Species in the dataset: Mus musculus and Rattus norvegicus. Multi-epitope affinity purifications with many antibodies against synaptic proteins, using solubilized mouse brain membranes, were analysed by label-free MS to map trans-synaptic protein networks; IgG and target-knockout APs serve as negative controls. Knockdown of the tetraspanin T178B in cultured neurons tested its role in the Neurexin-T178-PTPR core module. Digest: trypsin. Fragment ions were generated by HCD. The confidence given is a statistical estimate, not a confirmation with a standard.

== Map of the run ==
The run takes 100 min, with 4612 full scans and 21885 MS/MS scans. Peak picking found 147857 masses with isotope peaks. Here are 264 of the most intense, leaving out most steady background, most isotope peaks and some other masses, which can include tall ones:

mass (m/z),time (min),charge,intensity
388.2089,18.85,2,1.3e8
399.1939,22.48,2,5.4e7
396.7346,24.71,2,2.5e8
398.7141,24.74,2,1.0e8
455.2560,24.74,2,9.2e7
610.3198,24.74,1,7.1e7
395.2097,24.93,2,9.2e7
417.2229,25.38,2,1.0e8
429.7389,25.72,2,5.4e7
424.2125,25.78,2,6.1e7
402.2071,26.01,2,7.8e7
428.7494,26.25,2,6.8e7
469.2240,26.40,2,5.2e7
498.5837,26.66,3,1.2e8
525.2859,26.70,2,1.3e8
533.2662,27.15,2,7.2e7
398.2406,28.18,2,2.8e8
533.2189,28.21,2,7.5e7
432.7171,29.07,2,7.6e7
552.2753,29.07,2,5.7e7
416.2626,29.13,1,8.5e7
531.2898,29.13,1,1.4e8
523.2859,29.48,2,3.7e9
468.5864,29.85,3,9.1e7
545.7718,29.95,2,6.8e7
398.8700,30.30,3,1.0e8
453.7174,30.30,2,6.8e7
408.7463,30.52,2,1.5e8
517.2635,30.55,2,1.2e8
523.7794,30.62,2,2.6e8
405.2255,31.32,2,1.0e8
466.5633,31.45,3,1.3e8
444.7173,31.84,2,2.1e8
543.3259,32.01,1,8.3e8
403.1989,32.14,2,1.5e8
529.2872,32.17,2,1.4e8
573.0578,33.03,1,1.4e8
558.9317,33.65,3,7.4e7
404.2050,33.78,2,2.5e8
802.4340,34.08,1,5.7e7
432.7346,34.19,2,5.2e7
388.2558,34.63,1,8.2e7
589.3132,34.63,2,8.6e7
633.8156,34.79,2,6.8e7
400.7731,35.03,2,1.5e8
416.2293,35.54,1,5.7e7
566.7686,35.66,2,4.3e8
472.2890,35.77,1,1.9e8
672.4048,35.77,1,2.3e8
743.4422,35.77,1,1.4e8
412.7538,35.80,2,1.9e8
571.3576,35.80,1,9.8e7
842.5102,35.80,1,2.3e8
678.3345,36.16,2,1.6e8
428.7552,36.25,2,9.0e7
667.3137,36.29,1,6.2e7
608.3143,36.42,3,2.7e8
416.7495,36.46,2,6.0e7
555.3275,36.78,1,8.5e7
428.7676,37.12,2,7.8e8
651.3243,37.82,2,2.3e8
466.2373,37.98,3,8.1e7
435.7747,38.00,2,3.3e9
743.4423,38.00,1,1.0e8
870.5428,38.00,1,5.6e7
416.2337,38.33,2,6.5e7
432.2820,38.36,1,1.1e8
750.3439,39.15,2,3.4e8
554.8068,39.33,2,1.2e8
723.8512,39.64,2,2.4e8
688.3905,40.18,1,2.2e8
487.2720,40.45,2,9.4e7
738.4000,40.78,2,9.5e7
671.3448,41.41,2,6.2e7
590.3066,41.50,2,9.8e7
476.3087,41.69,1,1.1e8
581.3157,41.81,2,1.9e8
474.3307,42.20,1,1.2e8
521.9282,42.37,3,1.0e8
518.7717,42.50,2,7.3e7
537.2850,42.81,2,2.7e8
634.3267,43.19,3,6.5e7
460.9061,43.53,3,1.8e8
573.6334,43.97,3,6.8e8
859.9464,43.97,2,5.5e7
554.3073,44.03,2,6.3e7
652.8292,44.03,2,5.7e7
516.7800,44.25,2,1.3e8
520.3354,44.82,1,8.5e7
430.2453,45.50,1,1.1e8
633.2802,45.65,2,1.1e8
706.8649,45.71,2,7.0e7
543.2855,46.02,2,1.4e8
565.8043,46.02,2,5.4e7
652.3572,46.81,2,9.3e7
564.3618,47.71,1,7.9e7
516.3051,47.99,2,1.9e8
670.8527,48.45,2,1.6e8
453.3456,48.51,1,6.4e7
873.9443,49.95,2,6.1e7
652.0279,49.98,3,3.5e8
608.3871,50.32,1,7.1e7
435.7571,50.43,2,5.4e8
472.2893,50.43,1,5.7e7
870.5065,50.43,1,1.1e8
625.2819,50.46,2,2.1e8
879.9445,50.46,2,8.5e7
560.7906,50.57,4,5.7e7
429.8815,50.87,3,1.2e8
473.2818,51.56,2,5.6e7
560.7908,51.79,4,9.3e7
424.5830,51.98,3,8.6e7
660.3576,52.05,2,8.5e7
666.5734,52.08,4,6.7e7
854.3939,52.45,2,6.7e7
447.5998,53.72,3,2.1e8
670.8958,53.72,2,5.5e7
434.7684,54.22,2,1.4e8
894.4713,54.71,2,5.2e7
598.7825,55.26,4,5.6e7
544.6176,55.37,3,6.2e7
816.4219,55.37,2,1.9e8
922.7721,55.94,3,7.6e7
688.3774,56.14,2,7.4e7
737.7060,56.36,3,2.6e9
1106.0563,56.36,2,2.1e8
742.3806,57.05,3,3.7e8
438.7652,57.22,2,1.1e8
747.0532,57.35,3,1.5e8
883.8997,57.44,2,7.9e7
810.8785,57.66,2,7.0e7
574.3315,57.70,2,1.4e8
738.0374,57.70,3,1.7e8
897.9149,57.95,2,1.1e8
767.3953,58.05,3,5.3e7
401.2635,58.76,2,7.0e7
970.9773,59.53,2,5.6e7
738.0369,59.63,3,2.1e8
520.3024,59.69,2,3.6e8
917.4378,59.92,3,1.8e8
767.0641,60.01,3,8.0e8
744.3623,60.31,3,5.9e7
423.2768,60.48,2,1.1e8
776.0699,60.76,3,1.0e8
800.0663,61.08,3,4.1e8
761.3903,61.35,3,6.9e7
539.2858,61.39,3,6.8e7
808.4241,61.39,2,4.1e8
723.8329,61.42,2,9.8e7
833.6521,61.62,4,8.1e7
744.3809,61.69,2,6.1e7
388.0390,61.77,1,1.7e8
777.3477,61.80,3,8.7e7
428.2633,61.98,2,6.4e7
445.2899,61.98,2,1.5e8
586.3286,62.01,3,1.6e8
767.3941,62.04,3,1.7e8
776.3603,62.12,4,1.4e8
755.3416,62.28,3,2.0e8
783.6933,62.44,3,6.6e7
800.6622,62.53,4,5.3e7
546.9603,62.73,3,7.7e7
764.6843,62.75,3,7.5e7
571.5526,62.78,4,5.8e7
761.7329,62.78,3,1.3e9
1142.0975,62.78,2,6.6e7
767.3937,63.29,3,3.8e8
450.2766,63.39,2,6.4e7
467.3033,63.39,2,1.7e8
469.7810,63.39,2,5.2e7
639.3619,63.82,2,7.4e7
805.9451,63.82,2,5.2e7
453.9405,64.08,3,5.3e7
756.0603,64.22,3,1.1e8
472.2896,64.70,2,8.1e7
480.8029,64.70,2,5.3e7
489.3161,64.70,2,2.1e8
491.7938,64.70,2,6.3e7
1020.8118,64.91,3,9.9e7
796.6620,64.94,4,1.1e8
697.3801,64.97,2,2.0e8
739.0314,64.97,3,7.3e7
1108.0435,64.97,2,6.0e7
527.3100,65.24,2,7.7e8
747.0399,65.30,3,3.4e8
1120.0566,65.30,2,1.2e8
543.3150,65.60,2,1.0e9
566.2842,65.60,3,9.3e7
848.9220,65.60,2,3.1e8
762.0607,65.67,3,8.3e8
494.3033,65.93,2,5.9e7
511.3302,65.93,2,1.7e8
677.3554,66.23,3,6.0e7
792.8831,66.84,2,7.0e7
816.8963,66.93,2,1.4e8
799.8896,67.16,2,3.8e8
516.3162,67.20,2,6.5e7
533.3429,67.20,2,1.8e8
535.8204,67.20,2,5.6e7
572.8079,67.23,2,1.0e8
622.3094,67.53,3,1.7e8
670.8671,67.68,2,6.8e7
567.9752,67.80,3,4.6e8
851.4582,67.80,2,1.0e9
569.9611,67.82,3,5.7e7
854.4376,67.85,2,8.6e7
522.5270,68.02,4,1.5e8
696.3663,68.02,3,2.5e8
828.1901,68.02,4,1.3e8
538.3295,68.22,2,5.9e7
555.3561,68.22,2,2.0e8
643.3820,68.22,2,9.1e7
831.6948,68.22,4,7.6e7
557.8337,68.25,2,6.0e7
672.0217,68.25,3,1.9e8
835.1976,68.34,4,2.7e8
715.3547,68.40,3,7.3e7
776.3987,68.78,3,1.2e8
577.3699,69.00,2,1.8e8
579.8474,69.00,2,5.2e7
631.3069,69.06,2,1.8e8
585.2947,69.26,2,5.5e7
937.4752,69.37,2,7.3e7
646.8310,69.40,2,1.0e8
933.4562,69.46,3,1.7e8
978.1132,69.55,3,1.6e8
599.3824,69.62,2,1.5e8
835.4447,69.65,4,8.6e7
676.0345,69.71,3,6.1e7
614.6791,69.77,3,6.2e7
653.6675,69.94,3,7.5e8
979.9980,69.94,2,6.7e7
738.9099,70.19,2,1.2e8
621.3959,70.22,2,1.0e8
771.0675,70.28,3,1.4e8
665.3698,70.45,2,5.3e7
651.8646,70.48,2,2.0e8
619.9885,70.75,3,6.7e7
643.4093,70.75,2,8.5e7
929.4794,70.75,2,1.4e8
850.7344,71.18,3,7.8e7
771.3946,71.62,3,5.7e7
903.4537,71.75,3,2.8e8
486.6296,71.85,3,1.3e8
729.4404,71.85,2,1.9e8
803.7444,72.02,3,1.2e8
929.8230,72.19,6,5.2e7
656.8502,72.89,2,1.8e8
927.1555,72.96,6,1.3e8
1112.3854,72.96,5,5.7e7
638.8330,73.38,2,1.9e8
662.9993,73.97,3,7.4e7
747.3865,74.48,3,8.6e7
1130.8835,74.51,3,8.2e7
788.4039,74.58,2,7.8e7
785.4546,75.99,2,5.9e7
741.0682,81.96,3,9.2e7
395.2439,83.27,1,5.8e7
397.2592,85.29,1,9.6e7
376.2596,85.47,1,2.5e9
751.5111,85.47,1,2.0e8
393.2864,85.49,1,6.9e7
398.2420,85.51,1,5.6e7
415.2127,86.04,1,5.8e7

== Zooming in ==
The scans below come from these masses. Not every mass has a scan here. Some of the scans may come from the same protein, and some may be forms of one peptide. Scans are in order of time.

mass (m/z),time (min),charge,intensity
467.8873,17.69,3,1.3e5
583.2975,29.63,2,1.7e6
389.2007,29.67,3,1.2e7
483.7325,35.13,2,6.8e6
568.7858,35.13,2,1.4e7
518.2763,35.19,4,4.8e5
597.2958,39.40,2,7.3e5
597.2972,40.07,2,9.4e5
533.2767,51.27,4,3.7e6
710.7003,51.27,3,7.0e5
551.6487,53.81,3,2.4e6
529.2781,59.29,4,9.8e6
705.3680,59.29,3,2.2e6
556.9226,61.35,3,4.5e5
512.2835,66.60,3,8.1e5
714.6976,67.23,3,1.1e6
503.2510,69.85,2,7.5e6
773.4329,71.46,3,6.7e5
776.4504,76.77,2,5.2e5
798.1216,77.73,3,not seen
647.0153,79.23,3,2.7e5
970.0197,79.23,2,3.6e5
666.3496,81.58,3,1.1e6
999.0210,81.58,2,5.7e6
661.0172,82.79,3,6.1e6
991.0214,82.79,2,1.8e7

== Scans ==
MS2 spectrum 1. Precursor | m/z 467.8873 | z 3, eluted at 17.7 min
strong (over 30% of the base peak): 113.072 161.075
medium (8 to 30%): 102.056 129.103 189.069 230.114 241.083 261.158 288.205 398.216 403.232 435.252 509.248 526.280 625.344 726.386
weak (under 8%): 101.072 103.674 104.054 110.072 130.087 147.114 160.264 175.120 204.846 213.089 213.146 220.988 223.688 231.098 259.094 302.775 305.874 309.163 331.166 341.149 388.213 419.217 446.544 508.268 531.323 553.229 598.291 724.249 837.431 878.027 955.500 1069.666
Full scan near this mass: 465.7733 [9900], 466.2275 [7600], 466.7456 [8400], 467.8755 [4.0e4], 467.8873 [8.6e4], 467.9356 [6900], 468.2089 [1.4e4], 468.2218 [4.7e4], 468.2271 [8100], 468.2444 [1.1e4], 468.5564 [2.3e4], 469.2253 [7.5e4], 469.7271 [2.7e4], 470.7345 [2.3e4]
Ranked matches:
1. GMEETQTVQHNK - 99%
From: VPS37B subunit of ESCRT-I (Vps37b, D3ZU64, Rattus norvegicus)
Identified fragments:
161.075 a(2)
726.386 y(6)
129.103 y(1)-H2O
398.216 y(3)
526.280 y(4)
189.069 b(2)
102.056 immonium E
625.344 y(5)
509.248 y(4)-NH3
261.158 y(2)
955.500 y(8)
508.268 y(4)-H2O
130.087 y(1)-NH3
110.072 immonium H
147.114 y(1)
598.291 y(10)-H2O++
419.217 y(7)-NH3++
101.072 immonium Q
837.431 y(7)-NH3
104.054 immonium M

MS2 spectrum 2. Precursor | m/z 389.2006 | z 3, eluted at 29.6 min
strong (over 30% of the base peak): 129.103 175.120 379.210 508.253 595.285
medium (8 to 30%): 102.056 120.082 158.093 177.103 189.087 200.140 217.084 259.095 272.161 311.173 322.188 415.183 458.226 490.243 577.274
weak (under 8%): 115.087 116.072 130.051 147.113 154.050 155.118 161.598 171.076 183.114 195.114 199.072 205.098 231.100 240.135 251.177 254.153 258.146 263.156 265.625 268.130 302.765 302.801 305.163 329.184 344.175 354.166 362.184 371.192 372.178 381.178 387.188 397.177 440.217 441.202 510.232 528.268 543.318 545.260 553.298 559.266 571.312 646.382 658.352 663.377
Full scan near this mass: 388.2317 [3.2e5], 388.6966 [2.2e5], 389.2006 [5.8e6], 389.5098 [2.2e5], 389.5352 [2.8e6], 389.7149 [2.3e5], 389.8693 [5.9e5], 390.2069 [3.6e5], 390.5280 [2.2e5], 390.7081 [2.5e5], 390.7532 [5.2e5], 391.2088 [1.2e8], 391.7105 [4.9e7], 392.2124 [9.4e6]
Ranked matches:
1. AKEELSEGFR - 98%
From: Trimeric intracellular cation channel type A (Tmem38a, A6ZIQ8, Rattus norvegicus)
Identified fragments:
379.210 y(3)
508.253 y(4)
175.120 y(1)
595.285 y(5)
102.056 immonium E
120.082 immonium F
490.243 y(4)-H2O
458.226 b(4)
158.093 y(1)-NH3
177.103 internal-GF-CO
200.140 b(2)
189.087 internal-SE-CO
577.274 y(5)-H2O
259.095 internal-EE
322.188 y(2)
217.084 internal-SE
311.173 b(3)-H2O
372.178 internal-EEL
571.312 b(5)
329.184 b(3)
240.135 internal-KE-H2O
440.217 b(4)-H2O
305.163 y(2)-NH3
199.072 internal-SE-H2O
362.184 y(3)-NH3
205.098 internal-GF
231.100 internal-EE-CO
441.202 b(4)-NH3
183.114 b(2)-NH3
354.166 internal-EEL-H2O
258.146 internal-KE
387.188 internal-KEE
543.318 a(5)
161.598 y(2)++
553.298 b(5)-H2O

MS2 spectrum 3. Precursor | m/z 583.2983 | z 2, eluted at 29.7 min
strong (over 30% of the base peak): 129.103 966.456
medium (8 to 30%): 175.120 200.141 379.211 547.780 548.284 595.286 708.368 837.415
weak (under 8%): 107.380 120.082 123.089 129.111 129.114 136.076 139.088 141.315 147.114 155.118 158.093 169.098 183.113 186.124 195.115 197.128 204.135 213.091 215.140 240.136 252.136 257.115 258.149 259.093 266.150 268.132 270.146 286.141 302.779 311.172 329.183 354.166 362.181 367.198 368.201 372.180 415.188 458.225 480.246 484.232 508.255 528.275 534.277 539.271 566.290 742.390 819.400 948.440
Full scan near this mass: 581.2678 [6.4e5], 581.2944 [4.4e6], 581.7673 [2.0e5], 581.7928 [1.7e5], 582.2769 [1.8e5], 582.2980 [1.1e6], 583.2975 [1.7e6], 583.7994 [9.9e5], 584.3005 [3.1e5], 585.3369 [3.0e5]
Same neutral mass as scan 2, at another charge and at about the same time. Recurring here: scan 2's b(2), b(3), b(4), y(1), y(3), y(4) and y(5).
Ranked matches:
1. AKEELSEGFR - 99%
From: Trimeric intracellular cation channel type A (Tmem38a, A6ZIQ8, Rattus norvegicus)
Identified fragments:
966.456 y(8)
837.415 y(7)
200.141 b(2)
595.286 y(5)
708.368 y(6)
379.211 y(3)
548.284 y(9)++ M+1
547.780 y(9)++
175.120 y(1)
329.183 b(3)
948.440 y(8)-H2O
183.113 b(2)-NH3
508.255 y(4)
311.172 b(3)-H2O
819.400 y(7)-H2O
458.225 b(4)
362.181 y(3)-NH3
158.093 y(1)-NH3
539.271 y(9)-NH3++
259.093 internal-EE
354.166 internal-EEL-H2O
372.180 internal-EEL
120.082 immonium F
129.114 immonium R

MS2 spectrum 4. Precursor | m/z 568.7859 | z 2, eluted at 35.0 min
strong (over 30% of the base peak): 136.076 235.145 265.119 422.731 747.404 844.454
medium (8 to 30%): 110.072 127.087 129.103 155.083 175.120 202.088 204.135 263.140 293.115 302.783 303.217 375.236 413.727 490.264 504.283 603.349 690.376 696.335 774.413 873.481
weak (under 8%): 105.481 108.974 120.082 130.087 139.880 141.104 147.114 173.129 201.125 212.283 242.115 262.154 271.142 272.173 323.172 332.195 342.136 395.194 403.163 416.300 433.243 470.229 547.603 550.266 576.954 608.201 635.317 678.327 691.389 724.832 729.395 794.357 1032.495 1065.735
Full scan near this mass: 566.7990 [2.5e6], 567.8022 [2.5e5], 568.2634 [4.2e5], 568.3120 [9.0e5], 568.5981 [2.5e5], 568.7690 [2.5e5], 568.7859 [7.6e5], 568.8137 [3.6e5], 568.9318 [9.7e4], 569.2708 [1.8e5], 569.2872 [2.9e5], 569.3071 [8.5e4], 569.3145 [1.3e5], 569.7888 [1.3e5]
Ranked matches:
1. YEPGSVELSR - 99%
From: Trimeric intracellular cation channel type A (Tmem38a, A6ZIQ8, Rattus norvegicus)
Identified fragments:
136.076 immonium Y
844.454 y(8)
422.731 y(8)++
747.404 y(7)
265.119 a(2)
690.376 y(6)
175.120 y(1)
603.349 y(5)
504.283 y(4)
293.115 b(2)
155.083 internal-PG
375.236 y(3)
413.727 y(8)-H2O++
127.087 internal-PG-CO
242.115 internal-PGS
173.129 internal-LS-CO
262.154 y(2)
729.395 y(7)-H2O
470.229 internal-PGSVE
201.125 internal-LS
Probably co-isolated: VYVGNLGTGAGK/2 at m/z 568.31, with y(1) 147.114, y(2) 204.135, b(2) 263.140, y(4) 332.195, y(5) 433.243, y(6) 490.264, y(9) 774.413, y(10) 873.481

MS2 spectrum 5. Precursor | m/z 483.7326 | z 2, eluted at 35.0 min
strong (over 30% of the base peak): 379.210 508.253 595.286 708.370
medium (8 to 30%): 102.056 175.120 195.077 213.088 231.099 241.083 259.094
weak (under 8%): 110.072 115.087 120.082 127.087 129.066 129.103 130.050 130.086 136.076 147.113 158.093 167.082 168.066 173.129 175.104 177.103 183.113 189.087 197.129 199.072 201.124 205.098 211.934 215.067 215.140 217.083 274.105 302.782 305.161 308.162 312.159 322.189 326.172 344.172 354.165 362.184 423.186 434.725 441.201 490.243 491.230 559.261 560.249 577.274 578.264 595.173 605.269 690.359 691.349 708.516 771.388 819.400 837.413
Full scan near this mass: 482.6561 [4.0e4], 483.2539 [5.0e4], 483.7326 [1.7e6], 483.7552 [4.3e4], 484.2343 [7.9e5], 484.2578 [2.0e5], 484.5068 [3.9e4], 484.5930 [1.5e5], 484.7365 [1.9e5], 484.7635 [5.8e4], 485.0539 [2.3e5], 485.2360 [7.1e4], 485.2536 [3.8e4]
Relative to scan 2, this peptide measures about 199.13 Da lighter. Recurring here: that scan's y(1), y(2), y(3), y(4) and y(5). Moved by the same mass: that scan's b(4) to 259.094 (b(2) here).
Ranked matches:
1. EELSEGFR - 99%
From: Trimeric intracellular cation channel type A (Tmem38a, A6ZIQ8, Rattus norvegicus)
Identified fragments:
595.286 y(5)
379.210 y(3)
708.370 y(6)
508.253 y(4)
231.099 a(2)
241.083 b(2)-H2O
175.120 y(1)
259.094 b(2)
102.056 a(1)
120.082 immonium F
173.129 internal-LS-CO
201.124 internal-LS
577.274 y(5)-H2O
158.093 y(1)-NH3
490.243 y(4)-H2O
183.113 internal-LS-H2O
217.083 internal-SE
362.184 y(3)-NH3
199.072 internal-SE-H2O
578.264 y(5)-NH3
690.359 y(6)-H2O
322.189 y(2)
354.165 b(3)-H2O
274.105 internal-SEG
177.103 internal-GF-CO
491.230 y(4)-NH3
441.201 b(4)-H2O
691.349 y(6)-NH3
189.087 internal-SE-CO
837.413 y(7)
305.161 y(2)-NH3
205.098 internal-GF
819.400 y(7)-H2O

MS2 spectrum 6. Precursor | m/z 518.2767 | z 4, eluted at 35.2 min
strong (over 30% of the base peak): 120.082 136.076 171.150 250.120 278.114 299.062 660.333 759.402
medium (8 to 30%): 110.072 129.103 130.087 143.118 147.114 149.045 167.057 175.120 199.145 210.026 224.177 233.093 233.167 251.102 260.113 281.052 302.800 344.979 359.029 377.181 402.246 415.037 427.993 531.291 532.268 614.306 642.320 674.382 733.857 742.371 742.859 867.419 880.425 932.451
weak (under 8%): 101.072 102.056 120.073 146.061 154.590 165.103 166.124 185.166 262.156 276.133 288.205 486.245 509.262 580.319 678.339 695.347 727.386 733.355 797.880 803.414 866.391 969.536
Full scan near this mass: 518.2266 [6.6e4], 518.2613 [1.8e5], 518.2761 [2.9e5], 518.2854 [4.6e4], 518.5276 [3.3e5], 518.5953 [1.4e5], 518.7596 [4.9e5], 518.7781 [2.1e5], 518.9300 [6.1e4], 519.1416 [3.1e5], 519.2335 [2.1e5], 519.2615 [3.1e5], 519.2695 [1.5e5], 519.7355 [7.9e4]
Ranked matches:
1. VVIFQQEQENKIQSHSR - 98%
From: Serine/threonine-protein phosphatase 2A 55 kDa regulatory subunit B alpha isoform (Ppp2r2a, Q6P1F6, Mus musculus)
Identified fragments:
120.082 immonium F
171.150 a(2)
175.120 y(1)
614.306 y(5)
199.145 b(2)
742.371 y(12)++
110.072 immonium H
733.857 y(12)-NH3++
678.339 y(11)++
262.156 y(2)
727.386 y(6)
101.072 immonium Q
486.245 y(4)
969.536 y(8)
797.880 y(13)-NH3++
102.056 immonium E
733.355 y(12)-H2O++

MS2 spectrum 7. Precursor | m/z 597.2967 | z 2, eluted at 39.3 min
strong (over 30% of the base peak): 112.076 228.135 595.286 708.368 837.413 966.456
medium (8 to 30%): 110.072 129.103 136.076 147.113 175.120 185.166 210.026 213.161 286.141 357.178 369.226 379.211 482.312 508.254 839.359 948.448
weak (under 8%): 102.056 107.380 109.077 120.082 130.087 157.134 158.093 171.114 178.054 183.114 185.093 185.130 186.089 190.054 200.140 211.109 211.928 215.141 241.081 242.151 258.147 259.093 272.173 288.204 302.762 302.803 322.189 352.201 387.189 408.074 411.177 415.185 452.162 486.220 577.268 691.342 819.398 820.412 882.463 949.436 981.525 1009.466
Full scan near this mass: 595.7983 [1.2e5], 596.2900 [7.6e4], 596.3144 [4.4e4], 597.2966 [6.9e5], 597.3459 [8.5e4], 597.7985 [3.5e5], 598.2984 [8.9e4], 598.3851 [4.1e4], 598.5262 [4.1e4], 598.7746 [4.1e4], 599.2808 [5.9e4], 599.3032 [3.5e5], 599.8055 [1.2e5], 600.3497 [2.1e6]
Against scan 3, this peptide measures about 28.00 Da heavier. Shared peaks include scan 3's y(1), y(3), y(4), y(5), y(6), y(7) and y(8). Shifted by that mass: that scan's b(2) to 228.135, b(3) to 357.178, b(4) to 486.220.
Ranked matches:
1. AK[+27.9949]EELSEGFR - 55%
2. [+27.9949]-AKEELSEGFR - 35%
From: Trimeric intracellular cation channel type A (Tmem38a, A6ZIQ8, Rattus norvegicus)
Identified fragments, taking the likeliest candidate:
966.456 y(8)
228.135 b(2)
837.413 y(7)
595.286 y(5)
708.368 y(6)
175.120 y(1)
379.211 y(3)
948.448 y(8)-H2O
357.178 b(3)
508.254 y(4)
286.141 internal-K[+27.9949]E
120.082 immonium F
819.398 y(7)-H2O
200.140 a(2)
102.056 immonium E
258.147 internal-K[+27.9949]E-CO
415.185 internal-K[+27.9949]EE
949.436 y(8)-NH3
486.220 b(4)
211.109 b(2)-NH3
322.189 y(2)
158.093 y(1)-NH3
259.093 internal-EE
691.342 y(6)-NH3
387.189 internal-LSEG
241.081 internal-EE-H2O

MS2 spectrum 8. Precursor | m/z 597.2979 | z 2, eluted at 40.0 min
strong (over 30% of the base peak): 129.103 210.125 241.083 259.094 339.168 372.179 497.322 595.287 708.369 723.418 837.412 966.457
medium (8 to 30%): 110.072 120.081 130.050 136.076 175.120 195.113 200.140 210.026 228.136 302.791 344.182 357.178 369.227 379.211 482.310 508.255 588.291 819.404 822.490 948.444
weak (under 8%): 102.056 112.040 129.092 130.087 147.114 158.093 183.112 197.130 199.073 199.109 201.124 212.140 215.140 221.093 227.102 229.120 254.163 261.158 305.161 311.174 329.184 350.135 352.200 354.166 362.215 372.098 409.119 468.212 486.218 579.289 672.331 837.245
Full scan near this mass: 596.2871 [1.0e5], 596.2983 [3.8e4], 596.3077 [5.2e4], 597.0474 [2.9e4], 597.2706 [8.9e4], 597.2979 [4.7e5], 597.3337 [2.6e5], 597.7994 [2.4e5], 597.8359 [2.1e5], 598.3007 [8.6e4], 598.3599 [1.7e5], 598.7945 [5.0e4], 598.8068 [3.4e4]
Relative to scan 3, the neutral mass is about 28.00 Da heavier. The peaks in common include that scan's y(1), y(3), y(4), y(5), y(6), y(7) and y(8). Shifted by that mass: scan 3's b(2) to 228.136, b(3) to 357.178, b(4) to 486.218.
Ranked matches:
1. [+27.9949]-AKEELSEGFR - 70%
2. AK[+27.9949]EELSEGFR - 20%
From: Trimeric intracellular cation channel type A (Tmem38a, A6ZIQ8, Rattus norvegicus)
Identified fragments, taking the likeliest candidate:
966.457 y(8)
837.412 y(7)
372.179 internal-EEL
708.369 y(6)
241.083 internal-EE-H2O
595.287 y(5)
210.125 b(2)-H2O
259.094 internal-EE
339.168 b(3)-H2O
379.211 y(3)
175.120 y(1)
588.291 precursor-H2O++
228.136 b(2)
357.178 b(3)
120.081 immonium F
819.404 y(7)-H2O
508.255 y(4)
948.444 y(8)-H2O
200.140 a(2)
102.056 immonium E
486.218 b(4)
201.124 internal-LS
305.161 y(2)-NH3
158.093 y(1)-NH3
329.184 a(3)
354.166 internal-EEL-H2O
183.112 internal-LS-H2O
468.212 b(4)-H2O

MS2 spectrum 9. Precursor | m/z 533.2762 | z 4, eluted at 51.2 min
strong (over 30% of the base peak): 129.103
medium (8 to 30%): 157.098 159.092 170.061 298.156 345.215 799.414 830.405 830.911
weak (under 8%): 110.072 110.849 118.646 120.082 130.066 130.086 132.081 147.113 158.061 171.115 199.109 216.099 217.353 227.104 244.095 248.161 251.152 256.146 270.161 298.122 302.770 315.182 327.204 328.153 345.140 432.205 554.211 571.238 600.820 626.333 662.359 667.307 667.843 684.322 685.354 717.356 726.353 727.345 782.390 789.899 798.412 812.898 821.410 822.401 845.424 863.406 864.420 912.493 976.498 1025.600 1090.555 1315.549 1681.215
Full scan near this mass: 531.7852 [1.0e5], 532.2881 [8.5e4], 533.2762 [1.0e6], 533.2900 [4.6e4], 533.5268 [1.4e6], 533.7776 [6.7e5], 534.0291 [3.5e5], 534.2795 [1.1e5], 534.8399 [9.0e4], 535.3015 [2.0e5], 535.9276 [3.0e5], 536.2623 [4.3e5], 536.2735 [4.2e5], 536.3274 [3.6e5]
Ranked matches:
1. GVWKPETNEILHM[+15.9949]SFPTK - 99%
From: Trimeric intracellular cation channel type A (Tmem38a, A6ZIQ8, Rattus norvegicus)
Identified fragments:
129.103 a(2)
159.092 immonium W
345.215 y(3)
157.098 b(2)
830.911 y(14)++ M+1
830.405 y(14)++
799.414 y(7)-CH4SO
798.412 b(7)
199.109 internal-PT
147.113 y(1)
227.104 internal-PE
110.072 immonium H
912.493 y(8)-CH4SO
571.238 internal-PETNE
863.406 y(7)
315.182 a(3)
130.086 y(1)-NH3
726.353 y(6)
976.498 y(8)
120.082 immonium F
248.161 y(2)
328.153 internal-PET
327.204 y(3)-H2O
684.322 internal-PETNEI
717.356 y(12)++
216.099 internal-TN
171.115 internal-PT-CO
821.410 y(14)-H2O++
244.095 internal-NE
432.205 y(7)++
345.140 internal-ETN
251.152 internal-LH

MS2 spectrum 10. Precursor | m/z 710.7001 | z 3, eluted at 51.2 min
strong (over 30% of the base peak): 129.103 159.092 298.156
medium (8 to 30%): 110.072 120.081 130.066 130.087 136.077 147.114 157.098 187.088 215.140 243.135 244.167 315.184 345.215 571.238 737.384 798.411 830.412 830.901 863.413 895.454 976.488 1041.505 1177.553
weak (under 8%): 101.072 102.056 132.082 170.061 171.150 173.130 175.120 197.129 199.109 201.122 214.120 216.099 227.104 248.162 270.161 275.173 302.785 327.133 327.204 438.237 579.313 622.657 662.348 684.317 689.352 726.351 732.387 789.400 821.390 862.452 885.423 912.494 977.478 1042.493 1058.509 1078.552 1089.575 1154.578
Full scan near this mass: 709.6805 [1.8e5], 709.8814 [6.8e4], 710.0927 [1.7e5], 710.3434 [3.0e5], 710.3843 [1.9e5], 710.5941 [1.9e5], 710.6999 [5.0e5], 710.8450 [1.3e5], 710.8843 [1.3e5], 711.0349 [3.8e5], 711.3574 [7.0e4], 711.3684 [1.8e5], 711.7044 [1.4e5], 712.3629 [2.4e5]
The same neutral mass as scan 9, in a different charge state and at about the same time. The peaks in common include that scan's b(7), y(1), y(2), y(3), y(6), y(7), y(8) and y(14)++.
Ranked matches:
1. GVWKPETNEILHM[+15.9949]SFPTK - 99%
From: Trimeric intracellular cation channel type A (Tmem38a, A6ZIQ8, Rattus norvegicus)
Identified fragments:
159.092 immonium W
129.103 a(2)
830.412 y(14)++
345.215 y(3)
798.411 b(7)
315.184 a(3)
147.114 y(1)
110.072 immonium H
243.135 internal-EI
215.140 internal-EI-CO
863.413 y(7)
120.081 immonium F
1041.505 b(9)
130.087 y(1)-NH3
976.488 y(8)
157.098 b(2)
571.238 internal-PETNE
227.104 internal-PE
912.494 y(8)-CH4SO
579.313 y(5)
821.390 y(14)-H2O++
199.109 internal-PT
726.351 y(6)
248.162 y(2)
102.056 immonium E
1154.578 b(10)
1089.575 y(9)
327.204 y(3)-H2O
216.099 internal-TN

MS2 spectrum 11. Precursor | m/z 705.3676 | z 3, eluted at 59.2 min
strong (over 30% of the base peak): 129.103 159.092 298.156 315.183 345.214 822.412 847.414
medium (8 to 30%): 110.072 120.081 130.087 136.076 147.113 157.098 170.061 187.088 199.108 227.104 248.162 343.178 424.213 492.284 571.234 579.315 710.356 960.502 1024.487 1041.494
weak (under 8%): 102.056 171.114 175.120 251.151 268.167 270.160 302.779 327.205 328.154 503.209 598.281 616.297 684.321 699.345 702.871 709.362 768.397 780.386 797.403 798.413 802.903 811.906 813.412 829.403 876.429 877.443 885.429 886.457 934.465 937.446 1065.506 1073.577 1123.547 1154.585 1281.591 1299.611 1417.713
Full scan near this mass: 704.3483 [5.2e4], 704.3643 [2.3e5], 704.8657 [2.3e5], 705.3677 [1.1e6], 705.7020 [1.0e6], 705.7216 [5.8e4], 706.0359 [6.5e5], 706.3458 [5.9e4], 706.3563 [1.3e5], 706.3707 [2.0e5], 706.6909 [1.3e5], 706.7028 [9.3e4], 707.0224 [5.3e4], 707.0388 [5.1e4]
Compared with scan 9, the neutral mass is about 15.99 Da lighter. The peaks in common include scan 9's b(2), b(7), y(1), y(2) and y(3). Moved by the same mass, divided by the ion's charge: that scan's y(6) to 710.356, y(7) to 847.414, y(7)++ to 424.213, y(8) to 960.502, y(12)++ to 709.362.
Ranked matches:
1. GVWKPETNEILHMSFPTK - 99%
From: Trimeric intracellular cation channel type A (Tmem38a, A6ZIQ8, Rattus norvegicus)
Identified fragments:
159.092 immonium W
129.103 a(2)
345.214 y(3)
822.412 y(14)++
315.183 a(3)
847.414 y(7)
147.113 y(1)
110.072 immonium H
710.356 y(6)
960.502 y(8)
579.315 y(5)
424.213 y(7)++
130.087 y(1)-NH3
199.108 internal-PT
120.081 immonium F
227.104 internal-PE
1041.494 b(9)
571.234 internal-PETNE
1024.487 b(9)-NH3
343.178 b(3)
248.162 y(2)
157.098 b(2)
492.284 y(4)
709.362 y(12)++
886.457 y(15)++
813.412 y(14)-H2O++
684.321 internal-PETNEI
885.429 b(15)++
1073.577 y(9)
327.205 y(3)-H2O
1154.585 b(10)
798.413 b(7)
503.209 internal-HMSF
702.871 b(12)++
768.397 b(13)++
802.903 b(14)-H2O++
102.056 immonium E
328.154 internal-PET
811.906 b(14)++
1417.713 y(12)
877.443 y(15)-H2O++
171.114 internal-PT-CO
251.151 internal-LH
876.429 b(15)-H2O++
829.403 y(7)-H2O

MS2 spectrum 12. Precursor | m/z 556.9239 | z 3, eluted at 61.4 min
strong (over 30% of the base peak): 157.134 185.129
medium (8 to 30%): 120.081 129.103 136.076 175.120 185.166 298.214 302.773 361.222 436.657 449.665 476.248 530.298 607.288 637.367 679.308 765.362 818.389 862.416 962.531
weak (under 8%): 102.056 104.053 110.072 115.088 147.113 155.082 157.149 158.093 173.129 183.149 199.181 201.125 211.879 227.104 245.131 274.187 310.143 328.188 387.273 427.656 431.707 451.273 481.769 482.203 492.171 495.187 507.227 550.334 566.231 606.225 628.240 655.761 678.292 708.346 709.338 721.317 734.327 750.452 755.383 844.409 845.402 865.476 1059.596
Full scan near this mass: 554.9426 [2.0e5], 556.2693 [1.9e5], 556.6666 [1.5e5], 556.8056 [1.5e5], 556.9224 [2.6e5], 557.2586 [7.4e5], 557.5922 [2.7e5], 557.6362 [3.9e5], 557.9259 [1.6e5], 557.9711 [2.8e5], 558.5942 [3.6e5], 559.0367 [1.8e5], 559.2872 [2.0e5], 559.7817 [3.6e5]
Ranked matches: none found

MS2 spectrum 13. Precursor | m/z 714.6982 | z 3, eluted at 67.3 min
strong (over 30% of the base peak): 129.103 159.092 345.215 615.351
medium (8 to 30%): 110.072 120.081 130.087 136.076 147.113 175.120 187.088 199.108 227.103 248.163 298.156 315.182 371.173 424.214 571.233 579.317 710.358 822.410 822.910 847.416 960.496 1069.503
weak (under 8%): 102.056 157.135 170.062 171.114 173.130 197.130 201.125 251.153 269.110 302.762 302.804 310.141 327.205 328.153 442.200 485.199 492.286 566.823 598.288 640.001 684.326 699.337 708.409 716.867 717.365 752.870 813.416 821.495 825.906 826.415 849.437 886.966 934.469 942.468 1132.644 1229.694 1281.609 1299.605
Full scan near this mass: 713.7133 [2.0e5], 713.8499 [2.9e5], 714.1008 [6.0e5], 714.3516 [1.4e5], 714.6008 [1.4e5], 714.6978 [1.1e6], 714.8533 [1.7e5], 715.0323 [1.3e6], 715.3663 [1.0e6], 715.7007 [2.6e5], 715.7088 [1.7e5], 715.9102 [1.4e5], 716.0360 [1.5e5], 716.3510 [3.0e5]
Against scan 11, the neutral mass is about 27.99 Da heavier. The peaks in common include that scan's y(3), y(4), y(5), y(6), y(7), y(7)++, y(8) and y(14)++. Moved by the same mass, divided by the ion's charge: scan 11's b(3) to 371.173, b(7) to 826.415, b(9) to 1069.503, b(12)++ to 716.867, b(14)++ to 825.906.
Ranked matches:
1. [+27.9949]-GVWKPETNEILHMSFPTK - 80%
From: Trimeric intracellular cation channel type A (Tmem38a, A6ZIQ8, Rattus norvegicus), if the peptide is right
Identified fragments:
159.092 immonium W
129.103 y(1)-H2O
345.215 y(3)
120.081 immonium F
110.072 immonium H
847.416 y(7)
822.910 y(14)++ M+1
710.358 y(6)
147.113 y(1)
822.410 y(14)++
315.182 internal-WK
960.496 y(8)
130.087 y(1)-NH3
371.173 b(3)
199.108 internal-PT
579.317 y(5)
227.103 internal-PE
248.163 y(2)
1069.503 b(9)
424.214 y(7)++
102.056 immonium E
492.286 y(4)
684.326 internal-PETNEI
717.365 b(12)++ M+1
826.415 b(7)
251.153 internal-LH
171.114 internal-PT-CO
327.205 y(3)-H2O
310.141 internal-PET-H2O
825.906 b(14)++
328.153 internal-PET
716.867 b(12)++
269.110 internal-HM

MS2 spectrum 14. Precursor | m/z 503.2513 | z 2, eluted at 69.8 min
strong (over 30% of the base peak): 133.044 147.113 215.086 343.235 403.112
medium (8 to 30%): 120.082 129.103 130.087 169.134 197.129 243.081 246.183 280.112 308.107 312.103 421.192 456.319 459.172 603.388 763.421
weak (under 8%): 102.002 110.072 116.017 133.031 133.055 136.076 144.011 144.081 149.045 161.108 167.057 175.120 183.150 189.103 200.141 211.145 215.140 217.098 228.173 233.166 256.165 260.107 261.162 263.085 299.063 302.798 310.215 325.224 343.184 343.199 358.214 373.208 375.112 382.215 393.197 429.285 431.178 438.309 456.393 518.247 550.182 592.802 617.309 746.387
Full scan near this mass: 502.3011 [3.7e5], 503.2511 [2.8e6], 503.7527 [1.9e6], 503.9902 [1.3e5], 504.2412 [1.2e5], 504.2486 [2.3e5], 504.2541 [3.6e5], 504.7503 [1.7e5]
Ranked matches:
1. C[+39.9949]VC[+57.0215]FLPVK - 75%
From: Trimeric intracellular cation channel type A (Tmem38a, A6ZIQ8, Rattus norvegicus), if the peptide is right
Identified fragments:
343.235 y(3)
215.086 a(2)
133.044 immonium C(cam)
403.112 b(3)
147.113 y(1)
456.319 y(4)
120.082 immonium F
169.134 internal-PV-CO
603.388 y(5)
130.087 y(1)-NH3
197.129 internal-PV
763.421 y(6)
308.107 internal-C[+57.0215]F
280.112 internal-C[+57.0215]F-CO
243.081 b(2)
129.103 y(1)-H2O
246.183 y(2)
421.192 internal-C[+57.0215]FL
260.107 internal-VC[+57.0215]
116.017 a(1)
211.145 internal-LP
550.182 b(4)
382.215 y(6)++
325.224 y(3)-H2O
358.214 internal-FLP
310.215 internal-LPV
233.166 internal-FL-CO
183.150 internal-LP-CO
261.162 internal-FL
438.309 y(4)-H2O
746.387 y(6)-NH3
228.173 y(2)-H2O
518.247 internal-C[+57.0215]FLP

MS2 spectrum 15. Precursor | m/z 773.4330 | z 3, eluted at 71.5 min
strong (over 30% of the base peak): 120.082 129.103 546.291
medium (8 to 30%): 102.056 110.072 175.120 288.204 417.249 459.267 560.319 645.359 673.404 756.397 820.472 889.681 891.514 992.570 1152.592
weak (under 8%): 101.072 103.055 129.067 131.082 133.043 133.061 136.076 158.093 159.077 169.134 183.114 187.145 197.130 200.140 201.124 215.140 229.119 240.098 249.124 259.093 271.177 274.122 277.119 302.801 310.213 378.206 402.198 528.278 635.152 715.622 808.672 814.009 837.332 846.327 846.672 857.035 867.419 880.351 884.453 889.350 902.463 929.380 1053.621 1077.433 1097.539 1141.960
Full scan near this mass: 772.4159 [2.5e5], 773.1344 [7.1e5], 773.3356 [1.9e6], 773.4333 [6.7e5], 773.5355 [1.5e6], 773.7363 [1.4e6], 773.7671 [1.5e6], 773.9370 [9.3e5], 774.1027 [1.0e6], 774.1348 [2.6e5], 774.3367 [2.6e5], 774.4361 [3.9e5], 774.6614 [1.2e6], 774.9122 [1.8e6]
Ranked matches:
1. LAKPVLC[+57.0215]LGTLC[+57.0215]TAFLTGLNR - 90%
From: Phospholipid phosphatase-related protein type 1 (Plppr1, Q8BFZ2, Mus musculus)
Identified fragments:
120.082 immonium F
820.472 y(7)
560.319 y(5)
175.120 y(1)
673.404 y(6)
891.514 y(8)
992.570 y(9)
459.267 y(4)
1152.592 y(10)
133.043 immonium C(cam)
158.093 y(1)-NH3
1053.621 b(10)
310.213 internal-PVL
197.130 b(4)-NH3++

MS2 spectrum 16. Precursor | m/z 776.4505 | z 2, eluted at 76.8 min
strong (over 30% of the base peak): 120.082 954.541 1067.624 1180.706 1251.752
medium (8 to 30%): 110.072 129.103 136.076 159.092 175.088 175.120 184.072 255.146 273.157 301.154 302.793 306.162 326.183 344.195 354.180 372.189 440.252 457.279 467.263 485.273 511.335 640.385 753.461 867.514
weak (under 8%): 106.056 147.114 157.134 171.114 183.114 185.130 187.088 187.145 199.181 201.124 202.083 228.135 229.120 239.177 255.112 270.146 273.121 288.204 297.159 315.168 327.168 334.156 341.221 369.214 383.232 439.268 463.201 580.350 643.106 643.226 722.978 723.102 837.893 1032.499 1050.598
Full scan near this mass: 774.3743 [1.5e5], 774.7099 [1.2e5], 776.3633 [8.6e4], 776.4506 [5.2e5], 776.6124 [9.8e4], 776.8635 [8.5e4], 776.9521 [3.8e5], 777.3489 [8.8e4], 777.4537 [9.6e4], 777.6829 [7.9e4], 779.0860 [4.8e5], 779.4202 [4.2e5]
Ranked matches:
1. GSGVALLSNLE[-18.0106]QLLR - 65%
From: Trimeric intracellular cation channel type A (Tmem38a, A6ZIQ8, Rattus norvegicus), if the peptide is right
Identified fragments:
954.541 y(8)
1067.624 y(9)
1251.752 y(11)
1180.706 y(10)
273.157 a(4)
867.514 y(7)
175.120 y(1)
184.072 b(3)-H2O
344.195 a(5)
372.189 b(5)
467.263 b(6)-H2O
457.279 a(6)
640.385 y(5)
301.154 b(4)
354.180 b(5)-H2O
753.461 y(6)
485.273 b(6)
511.335 y(4)-H2O
228.135 internal-NL
171.114 internal-VA
202.083 b(3)
201.124 internal-LS
315.168 internal-LSN
185.130 internal-AL
297.159 internal-LSN-H2O
183.114 internal-LS-H2O
341.221 internal-GVAL
288.204 y(2)
1050.598 y(9)-NH3
580.350 b(7)-H2O
157.134 internal-AL-CO

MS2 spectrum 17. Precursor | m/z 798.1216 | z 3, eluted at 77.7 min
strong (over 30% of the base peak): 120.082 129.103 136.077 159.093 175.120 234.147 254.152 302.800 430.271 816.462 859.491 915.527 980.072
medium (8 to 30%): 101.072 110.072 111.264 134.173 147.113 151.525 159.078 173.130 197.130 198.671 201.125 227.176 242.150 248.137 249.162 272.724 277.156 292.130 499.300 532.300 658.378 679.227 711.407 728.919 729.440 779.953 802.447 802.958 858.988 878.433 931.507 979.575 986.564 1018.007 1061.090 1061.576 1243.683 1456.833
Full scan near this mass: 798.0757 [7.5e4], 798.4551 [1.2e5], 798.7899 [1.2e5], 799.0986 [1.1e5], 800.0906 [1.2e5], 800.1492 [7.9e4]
Ranked matches:
1. ASLYGAILFTLQQTRWLPVSK - 99%
From: Trimeric intracellular cation channel type A (Tmem38a, A6ZIQ8, Rattus norvegicus)
Identified fragments:
120.082 immonium F
136.077 immonium Y
430.271 y(4)
254.152 b(3)-H2O
129.103 y(1)-H2O
915.527 y(15)++
234.147 y(2)
159.093 immonium W
980.072 y(17)++ M+1
242.150 internal-LQ
1456.833 y(12)
802.447 y(13)++
249.162 internal-LY-CO
173.130 internal-SL-CO
201.125 internal-SL
292.130 internal-YGA
979.575 y(17)++
1061.090 y(18)++
986.564 y(8)
711.407 y(6)-H2O
101.072 immonium Q
197.130 internal-PV
858.988 y(14)++
728.919 y(12)++
277.156 internal-LY
729.440 y(6)
227.176 internal-IL
159.078 b(2)
147.113 y(1)

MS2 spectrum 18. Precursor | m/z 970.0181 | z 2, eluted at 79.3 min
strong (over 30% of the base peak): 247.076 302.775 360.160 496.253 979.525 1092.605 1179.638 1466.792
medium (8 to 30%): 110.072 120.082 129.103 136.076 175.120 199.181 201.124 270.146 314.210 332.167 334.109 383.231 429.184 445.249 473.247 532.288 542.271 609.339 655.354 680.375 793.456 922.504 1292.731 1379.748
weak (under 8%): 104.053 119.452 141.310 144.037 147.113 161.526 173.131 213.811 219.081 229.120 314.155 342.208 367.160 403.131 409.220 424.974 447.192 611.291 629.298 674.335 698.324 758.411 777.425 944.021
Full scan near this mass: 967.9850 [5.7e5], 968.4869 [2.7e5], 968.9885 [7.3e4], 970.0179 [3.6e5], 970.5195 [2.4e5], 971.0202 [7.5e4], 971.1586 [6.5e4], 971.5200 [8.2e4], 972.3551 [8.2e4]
Ranked matches:
1. MDLISSLSLGELALSFSR - 99%
From: Trimeric intracellular cation channel type A (Tmem38a, A6ZIQ8, Rattus norvegicus)
Identified fragments:
979.525 y(9)
360.160 b(3)
1179.638 y(11)
1466.792 y(14)
247.076 b(2)
1092.605 y(10)
496.253 y(4)
1379.748 y(13)
793.456 y(7)
1292.731 y(12)
680.375 y(6)
175.120 y(1)
542.271 b(5)-H2O
922.504 y(8)
120.082 immonium F
609.339 y(5)
201.124 internal-IS
473.247 b(4)
314.210 internal-LIS
445.249 a(4)
332.167 a(3)
629.298 b(6)-H2O
409.220 y(3)
219.081 a(2)
104.053 immonium M
229.120 internal-DL
173.131 internal-IS-CO

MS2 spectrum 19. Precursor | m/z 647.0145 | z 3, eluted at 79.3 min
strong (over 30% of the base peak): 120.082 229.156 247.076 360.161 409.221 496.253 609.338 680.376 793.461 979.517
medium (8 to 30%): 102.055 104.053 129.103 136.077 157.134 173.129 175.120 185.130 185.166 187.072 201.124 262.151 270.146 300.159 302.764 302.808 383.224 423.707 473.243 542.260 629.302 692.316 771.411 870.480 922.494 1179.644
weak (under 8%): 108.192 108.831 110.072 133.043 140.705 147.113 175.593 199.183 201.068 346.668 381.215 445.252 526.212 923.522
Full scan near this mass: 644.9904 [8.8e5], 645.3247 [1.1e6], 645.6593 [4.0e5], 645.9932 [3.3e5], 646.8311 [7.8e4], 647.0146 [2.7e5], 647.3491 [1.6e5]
The same neutral mass as scan 18, at another charge and at about the same time. Shared peaks include that scan's y(1), y(3), y(4), y(5), y(6), y(7), y(9) and y(11).
Ranked matches:
1. MDLISSLSLGELALSFSR - 99%
From: Trimeric intracellular cation channel type A (Tmem38a, A6ZIQ8, Rattus norvegicus)
Identified fragments:
680.376 y(6)
609.338 y(5)
496.253 y(4)
979.517 y(9)
120.082 immonium F
360.161 b(3)
247.076 b(2)
409.221 y(3)
793.461 y(7)
175.120 y(1)
629.302 b(6)-H2O
201.124 internal-IS
173.129 internal-IS-CO
262.151 y(2)
104.053 immonium M
187.072 internal-GE
300.159 internal-LGE
157.134 internal-LA-CO
1179.644 y(11)
473.243 b(4)
185.130 internal-LA
102.055 immonium E
445.252 a(4)

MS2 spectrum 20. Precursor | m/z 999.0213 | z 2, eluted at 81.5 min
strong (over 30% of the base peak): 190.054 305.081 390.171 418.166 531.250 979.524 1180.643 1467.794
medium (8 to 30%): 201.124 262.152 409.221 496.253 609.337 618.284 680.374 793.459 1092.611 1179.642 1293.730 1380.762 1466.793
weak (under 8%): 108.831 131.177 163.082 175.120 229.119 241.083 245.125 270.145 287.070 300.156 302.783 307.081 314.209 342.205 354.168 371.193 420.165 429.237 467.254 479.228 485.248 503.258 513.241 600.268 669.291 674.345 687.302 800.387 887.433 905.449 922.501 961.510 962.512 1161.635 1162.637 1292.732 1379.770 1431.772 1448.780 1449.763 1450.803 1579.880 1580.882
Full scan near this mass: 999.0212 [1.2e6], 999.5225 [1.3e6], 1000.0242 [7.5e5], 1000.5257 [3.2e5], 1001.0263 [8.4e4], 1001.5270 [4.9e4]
Against scan 19, this peptide measures about 58.01 Da heavier. Recurring here: scan 19's y(2), y(3), y(4), y(5), y(6), y(7), y(9) and y(11). Moved by the same mass: scan 19's b(2) to 305.081, b(3) to 418.166, b(4) to 531.250.
Ranked matches:
1. [+42.0106]-M[+15.9949]DLISSLSLGELALSFSR - 99%
From: Trimeric intracellular cation channel type A (Tmem38a, A6ZIQ8, Rattus norvegicus)
Identified fragments:
418.166 b(3)
305.081 b(2)
531.250 b(4)
979.524 y(9)
190.054 b(1)
390.171 a(3)
1180.643 y(11) M+1
1179.642 y(11)
496.253 y(4)
1466.793 y(14)
680.374 y(6)
609.337 y(5)
1092.611 y(10)
793.459 y(7)
618.284 b(5)
409.221 y(3)
1293.730 y(12) M+1
201.124 internal-IS
262.152 y(2)
1292.732 y(12)
922.501 y(8)
175.120 y(1)
1379.770 y(13)
1580.882 y(15) M+1
800.387 b(7)-H2O
503.258 a(4)
1579.880 y(15)
229.119 internal-DL
342.205 internal-DLI
1449.763 y(14)-NH3
687.302 b(6)-H2O
600.268 b(5)-H2O
245.125 y(2)-NH3
314.209 internal-LIS
241.083 b(2)-CH4SO
429.237 internal-DLIS
962.512 y(9)-H2O M+1
1162.637 y(11)-H2O M+1
1161.635 y(11)-H2O
961.510 y(9)-H2O
287.070 b(2)-H2O
300.156 internal-LGE
1448.780 y(14)-H2O
354.168 b(3)-CH4SO
371.193 internal-GELA
479.228 y(4)-NH3
467.254 b(4)-CH4SO
513.241 b(4)-H2O

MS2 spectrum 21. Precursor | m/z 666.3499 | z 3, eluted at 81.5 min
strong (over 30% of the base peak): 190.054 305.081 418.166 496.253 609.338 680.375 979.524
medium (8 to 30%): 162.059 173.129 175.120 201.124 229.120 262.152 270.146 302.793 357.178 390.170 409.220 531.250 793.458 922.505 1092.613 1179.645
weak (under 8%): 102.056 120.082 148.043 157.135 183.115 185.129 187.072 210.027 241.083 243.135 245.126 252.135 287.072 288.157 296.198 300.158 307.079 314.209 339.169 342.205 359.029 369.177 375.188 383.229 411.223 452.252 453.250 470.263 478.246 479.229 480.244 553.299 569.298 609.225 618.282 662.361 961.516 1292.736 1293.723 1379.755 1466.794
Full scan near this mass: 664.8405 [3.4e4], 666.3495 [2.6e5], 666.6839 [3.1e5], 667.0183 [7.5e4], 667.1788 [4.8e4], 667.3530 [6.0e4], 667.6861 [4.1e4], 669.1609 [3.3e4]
Same neutral mass as scan 20, at another charge and at about the same time. Shared peaks include scan 20's y(7), y(8), y(9), y(10), y(11), y(12), y(13) and y(14).
Ranked matches:
1. [+42.0106]-M[+15.9949]DLISSLSLGELALSFSR - 99%
From: Trimeric intracellular cation channel type A (Tmem38a, A6ZIQ8, Rattus norvegicus)
Identified fragments:
305.081 b(2)
190.054 b(1)
979.524 y(9)
680.375 y(6)
418.166 b(3)
496.253 y(4)
609.338 y(5)
793.458 y(7)
531.250 b(4)
390.170 a(3)
201.124 internal-IS
1179.645 y(11)
409.220 y(3)
270.146 internal-ISS-H2O
1092.613 y(10)
175.120 y(1)
922.505 y(8)
229.120 internal-DL
173.129 internal-IS-CO
162.059 a(1)
262.152 y(2)
300.158 internal-LGE
342.205 internal-DLI
245.126 y(2)-NH3
288.157 internal-ISS
187.072 internal-GE
618.282 b(5)
241.083 b(2)-CH4SO
375.188 internal-SSLS
287.072 b(2)-H2O
296.198 internal-LIS-H2O
961.516 y(9)-H2O
1466.794 y(14)
157.135 internal-LA-CO
120.082 immonium F
243.135 internal-EL
1379.755 y(13)
314.209 internal-LIS
102.056 immonium E
662.361 y(6)-H2O
479.229 y(4)-NH3
183.115 internal-IS-H2O
1292.736 y(12)
185.129 internal-LA
478.246 y(4)-H2O

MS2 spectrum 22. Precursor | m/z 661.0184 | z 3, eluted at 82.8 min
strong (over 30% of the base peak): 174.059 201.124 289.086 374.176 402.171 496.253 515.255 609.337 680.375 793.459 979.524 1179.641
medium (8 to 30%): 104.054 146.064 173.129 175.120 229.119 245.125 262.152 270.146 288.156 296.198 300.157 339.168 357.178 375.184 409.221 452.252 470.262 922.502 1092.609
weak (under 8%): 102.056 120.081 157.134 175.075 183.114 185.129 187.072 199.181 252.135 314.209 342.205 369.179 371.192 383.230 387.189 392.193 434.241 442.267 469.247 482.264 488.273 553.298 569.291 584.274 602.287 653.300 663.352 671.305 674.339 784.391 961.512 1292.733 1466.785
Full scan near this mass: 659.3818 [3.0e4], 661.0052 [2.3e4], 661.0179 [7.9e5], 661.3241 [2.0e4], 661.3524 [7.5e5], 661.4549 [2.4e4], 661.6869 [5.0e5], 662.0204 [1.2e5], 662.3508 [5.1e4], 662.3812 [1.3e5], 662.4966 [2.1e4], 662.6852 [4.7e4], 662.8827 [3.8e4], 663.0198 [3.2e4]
Compared with scan 21, the neutral mass is about 15.99 Da lighter. The peaks in common include scan 21's y(6), y(7), y(8), y(9), y(10), y(11), y(12) and y(14). Shifted by that mass: scan 21's b(1) to 174.059, b(2) to 289.086, b(3) to 402.171, b(4) to 515.255, b(5) to 602.287.
Ranked matches:
1. [+42.0106]-MDLISSLSLGELALSFSR - 99%
From: Trimeric intracellular cation channel type A (Tmem38a, A6ZIQ8, Rattus norvegicus)
Identified fragments:
979.524 y(9)
402.171 b(3)
680.375 y(6)
496.253 y(4)
609.337 y(5)
289.086 b(2)
174.059 b(1)
374.176 a(3)
793.459 y(7)
201.124 internal-IS
515.255 b(4)
1179.641 y(11)
270.146 internal-ISS-H2O
409.221 y(3)
146.064 a(1)
1092.609 y(10)
173.129 internal-IS-CO
922.502 y(8)
175.120 y(1)
104.054 immonium M
262.152 y(2)
229.119 internal-DL
288.156 internal-ISS
300.157 internal-LGE
245.125 y(2)-NH3
296.198 internal-LIS-H2O
187.072 internal-GE
602.287 b(5)
183.114 internal-IS-H2O
157.134 internal-LA-CO
185.129 internal-LA
961.512 y(9)-H2O
387.189 internal-SLGE
1292.733 y(12)
784.391 b(7)-H2O
584.274 b(5)-H2O
102.056 immonium E
671.305 b(6)-H2O
371.192 internal-GELA
1466.785 y(14)
342.205 internal-DLI
663.352 y(6)-NH3
120.081 immonium F
392.193 y(3)-NH3
314.209 internal-LIS

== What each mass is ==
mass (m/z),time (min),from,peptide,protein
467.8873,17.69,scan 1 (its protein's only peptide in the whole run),GMEETQTVQHNK,Vps37b (rests on one peptide)
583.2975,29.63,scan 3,AKEELSEGFR,Tmem38a
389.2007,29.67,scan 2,AKEELSEGFR,Tmem38a
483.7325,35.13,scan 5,EELSEGFR,Tmem38a
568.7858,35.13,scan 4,YEPGSVELSR,Tmem38a
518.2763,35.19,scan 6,VVIFQQEQENKIQSHSR,Ppp2r2a
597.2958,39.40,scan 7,AK[+27.9949]EELSEGFR (site uncertain),Tmem38a
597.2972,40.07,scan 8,[+27.9949]-AKEELSEGFR (site uncertain),Tmem38a
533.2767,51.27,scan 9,GVWKPETNEILHM[+15.9949]SFPTK,Tmem38a
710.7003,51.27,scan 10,GVWKPETNEILHM[+15.9949]SFPTK,Tmem38a
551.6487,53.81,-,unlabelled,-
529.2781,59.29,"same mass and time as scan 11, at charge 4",GVWKPETNEILHMSFPTK,Tmem38a
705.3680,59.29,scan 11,GVWKPETNEILHMSFPTK,Tmem38a
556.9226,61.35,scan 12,unlabelled,-
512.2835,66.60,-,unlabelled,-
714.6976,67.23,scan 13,[+27.9949]-GVWKPETNEILHMSFPTK (uncertain),"Tmem38a, if the peptide is right"
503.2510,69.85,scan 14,C[+39.9949]VC[+57.0215]FLPVK (uncertain),"Tmem38a, if the peptide is right"
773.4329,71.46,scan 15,LAKPVLC[+57.0215]LGTLC[+57.0215]TAFLTGLNR,Plppr1
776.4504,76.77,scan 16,GSGVALLSNLE[-18.0106]QLLR (uncertain),"Tmem38a, if the peptide is right"
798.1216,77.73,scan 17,ASLYGAILFTLQQTRWLPVSK,Tmem38a
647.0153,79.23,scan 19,MDLISSLSLGELALSFSR,Tmem38a
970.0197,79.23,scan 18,MDLISSLSLGELALSFSR,Tmem38a
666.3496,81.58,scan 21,[+42.0106]-M[+15.9949]DLISSLSLGELALSFSR,Tmem38a
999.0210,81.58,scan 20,[+42.0106]-M[+15.9949]DLISSLSLGELALSFSR,Tmem38a
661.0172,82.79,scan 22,[+42.0106]-MDLISSLSLGELALSFSR,Tmem38a
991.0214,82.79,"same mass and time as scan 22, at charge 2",[+42.0106]-MDLISSLSLGELALSFSR,Tmem38a

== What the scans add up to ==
- Scans 2, 3, 4, 5, 7, 8, 9, 10, 11, 17, 18, 19, 20, 21 and 22: 6 peptides of Trimeric intracellular cation channel type A (Tmem38a, A6ZIQ8, Rattus norvegicus). These scans cover residues 1-18, 39-48, 170-208 and 280-289 of its 297 residues. Scans 13, 14 and 16 may belong here too.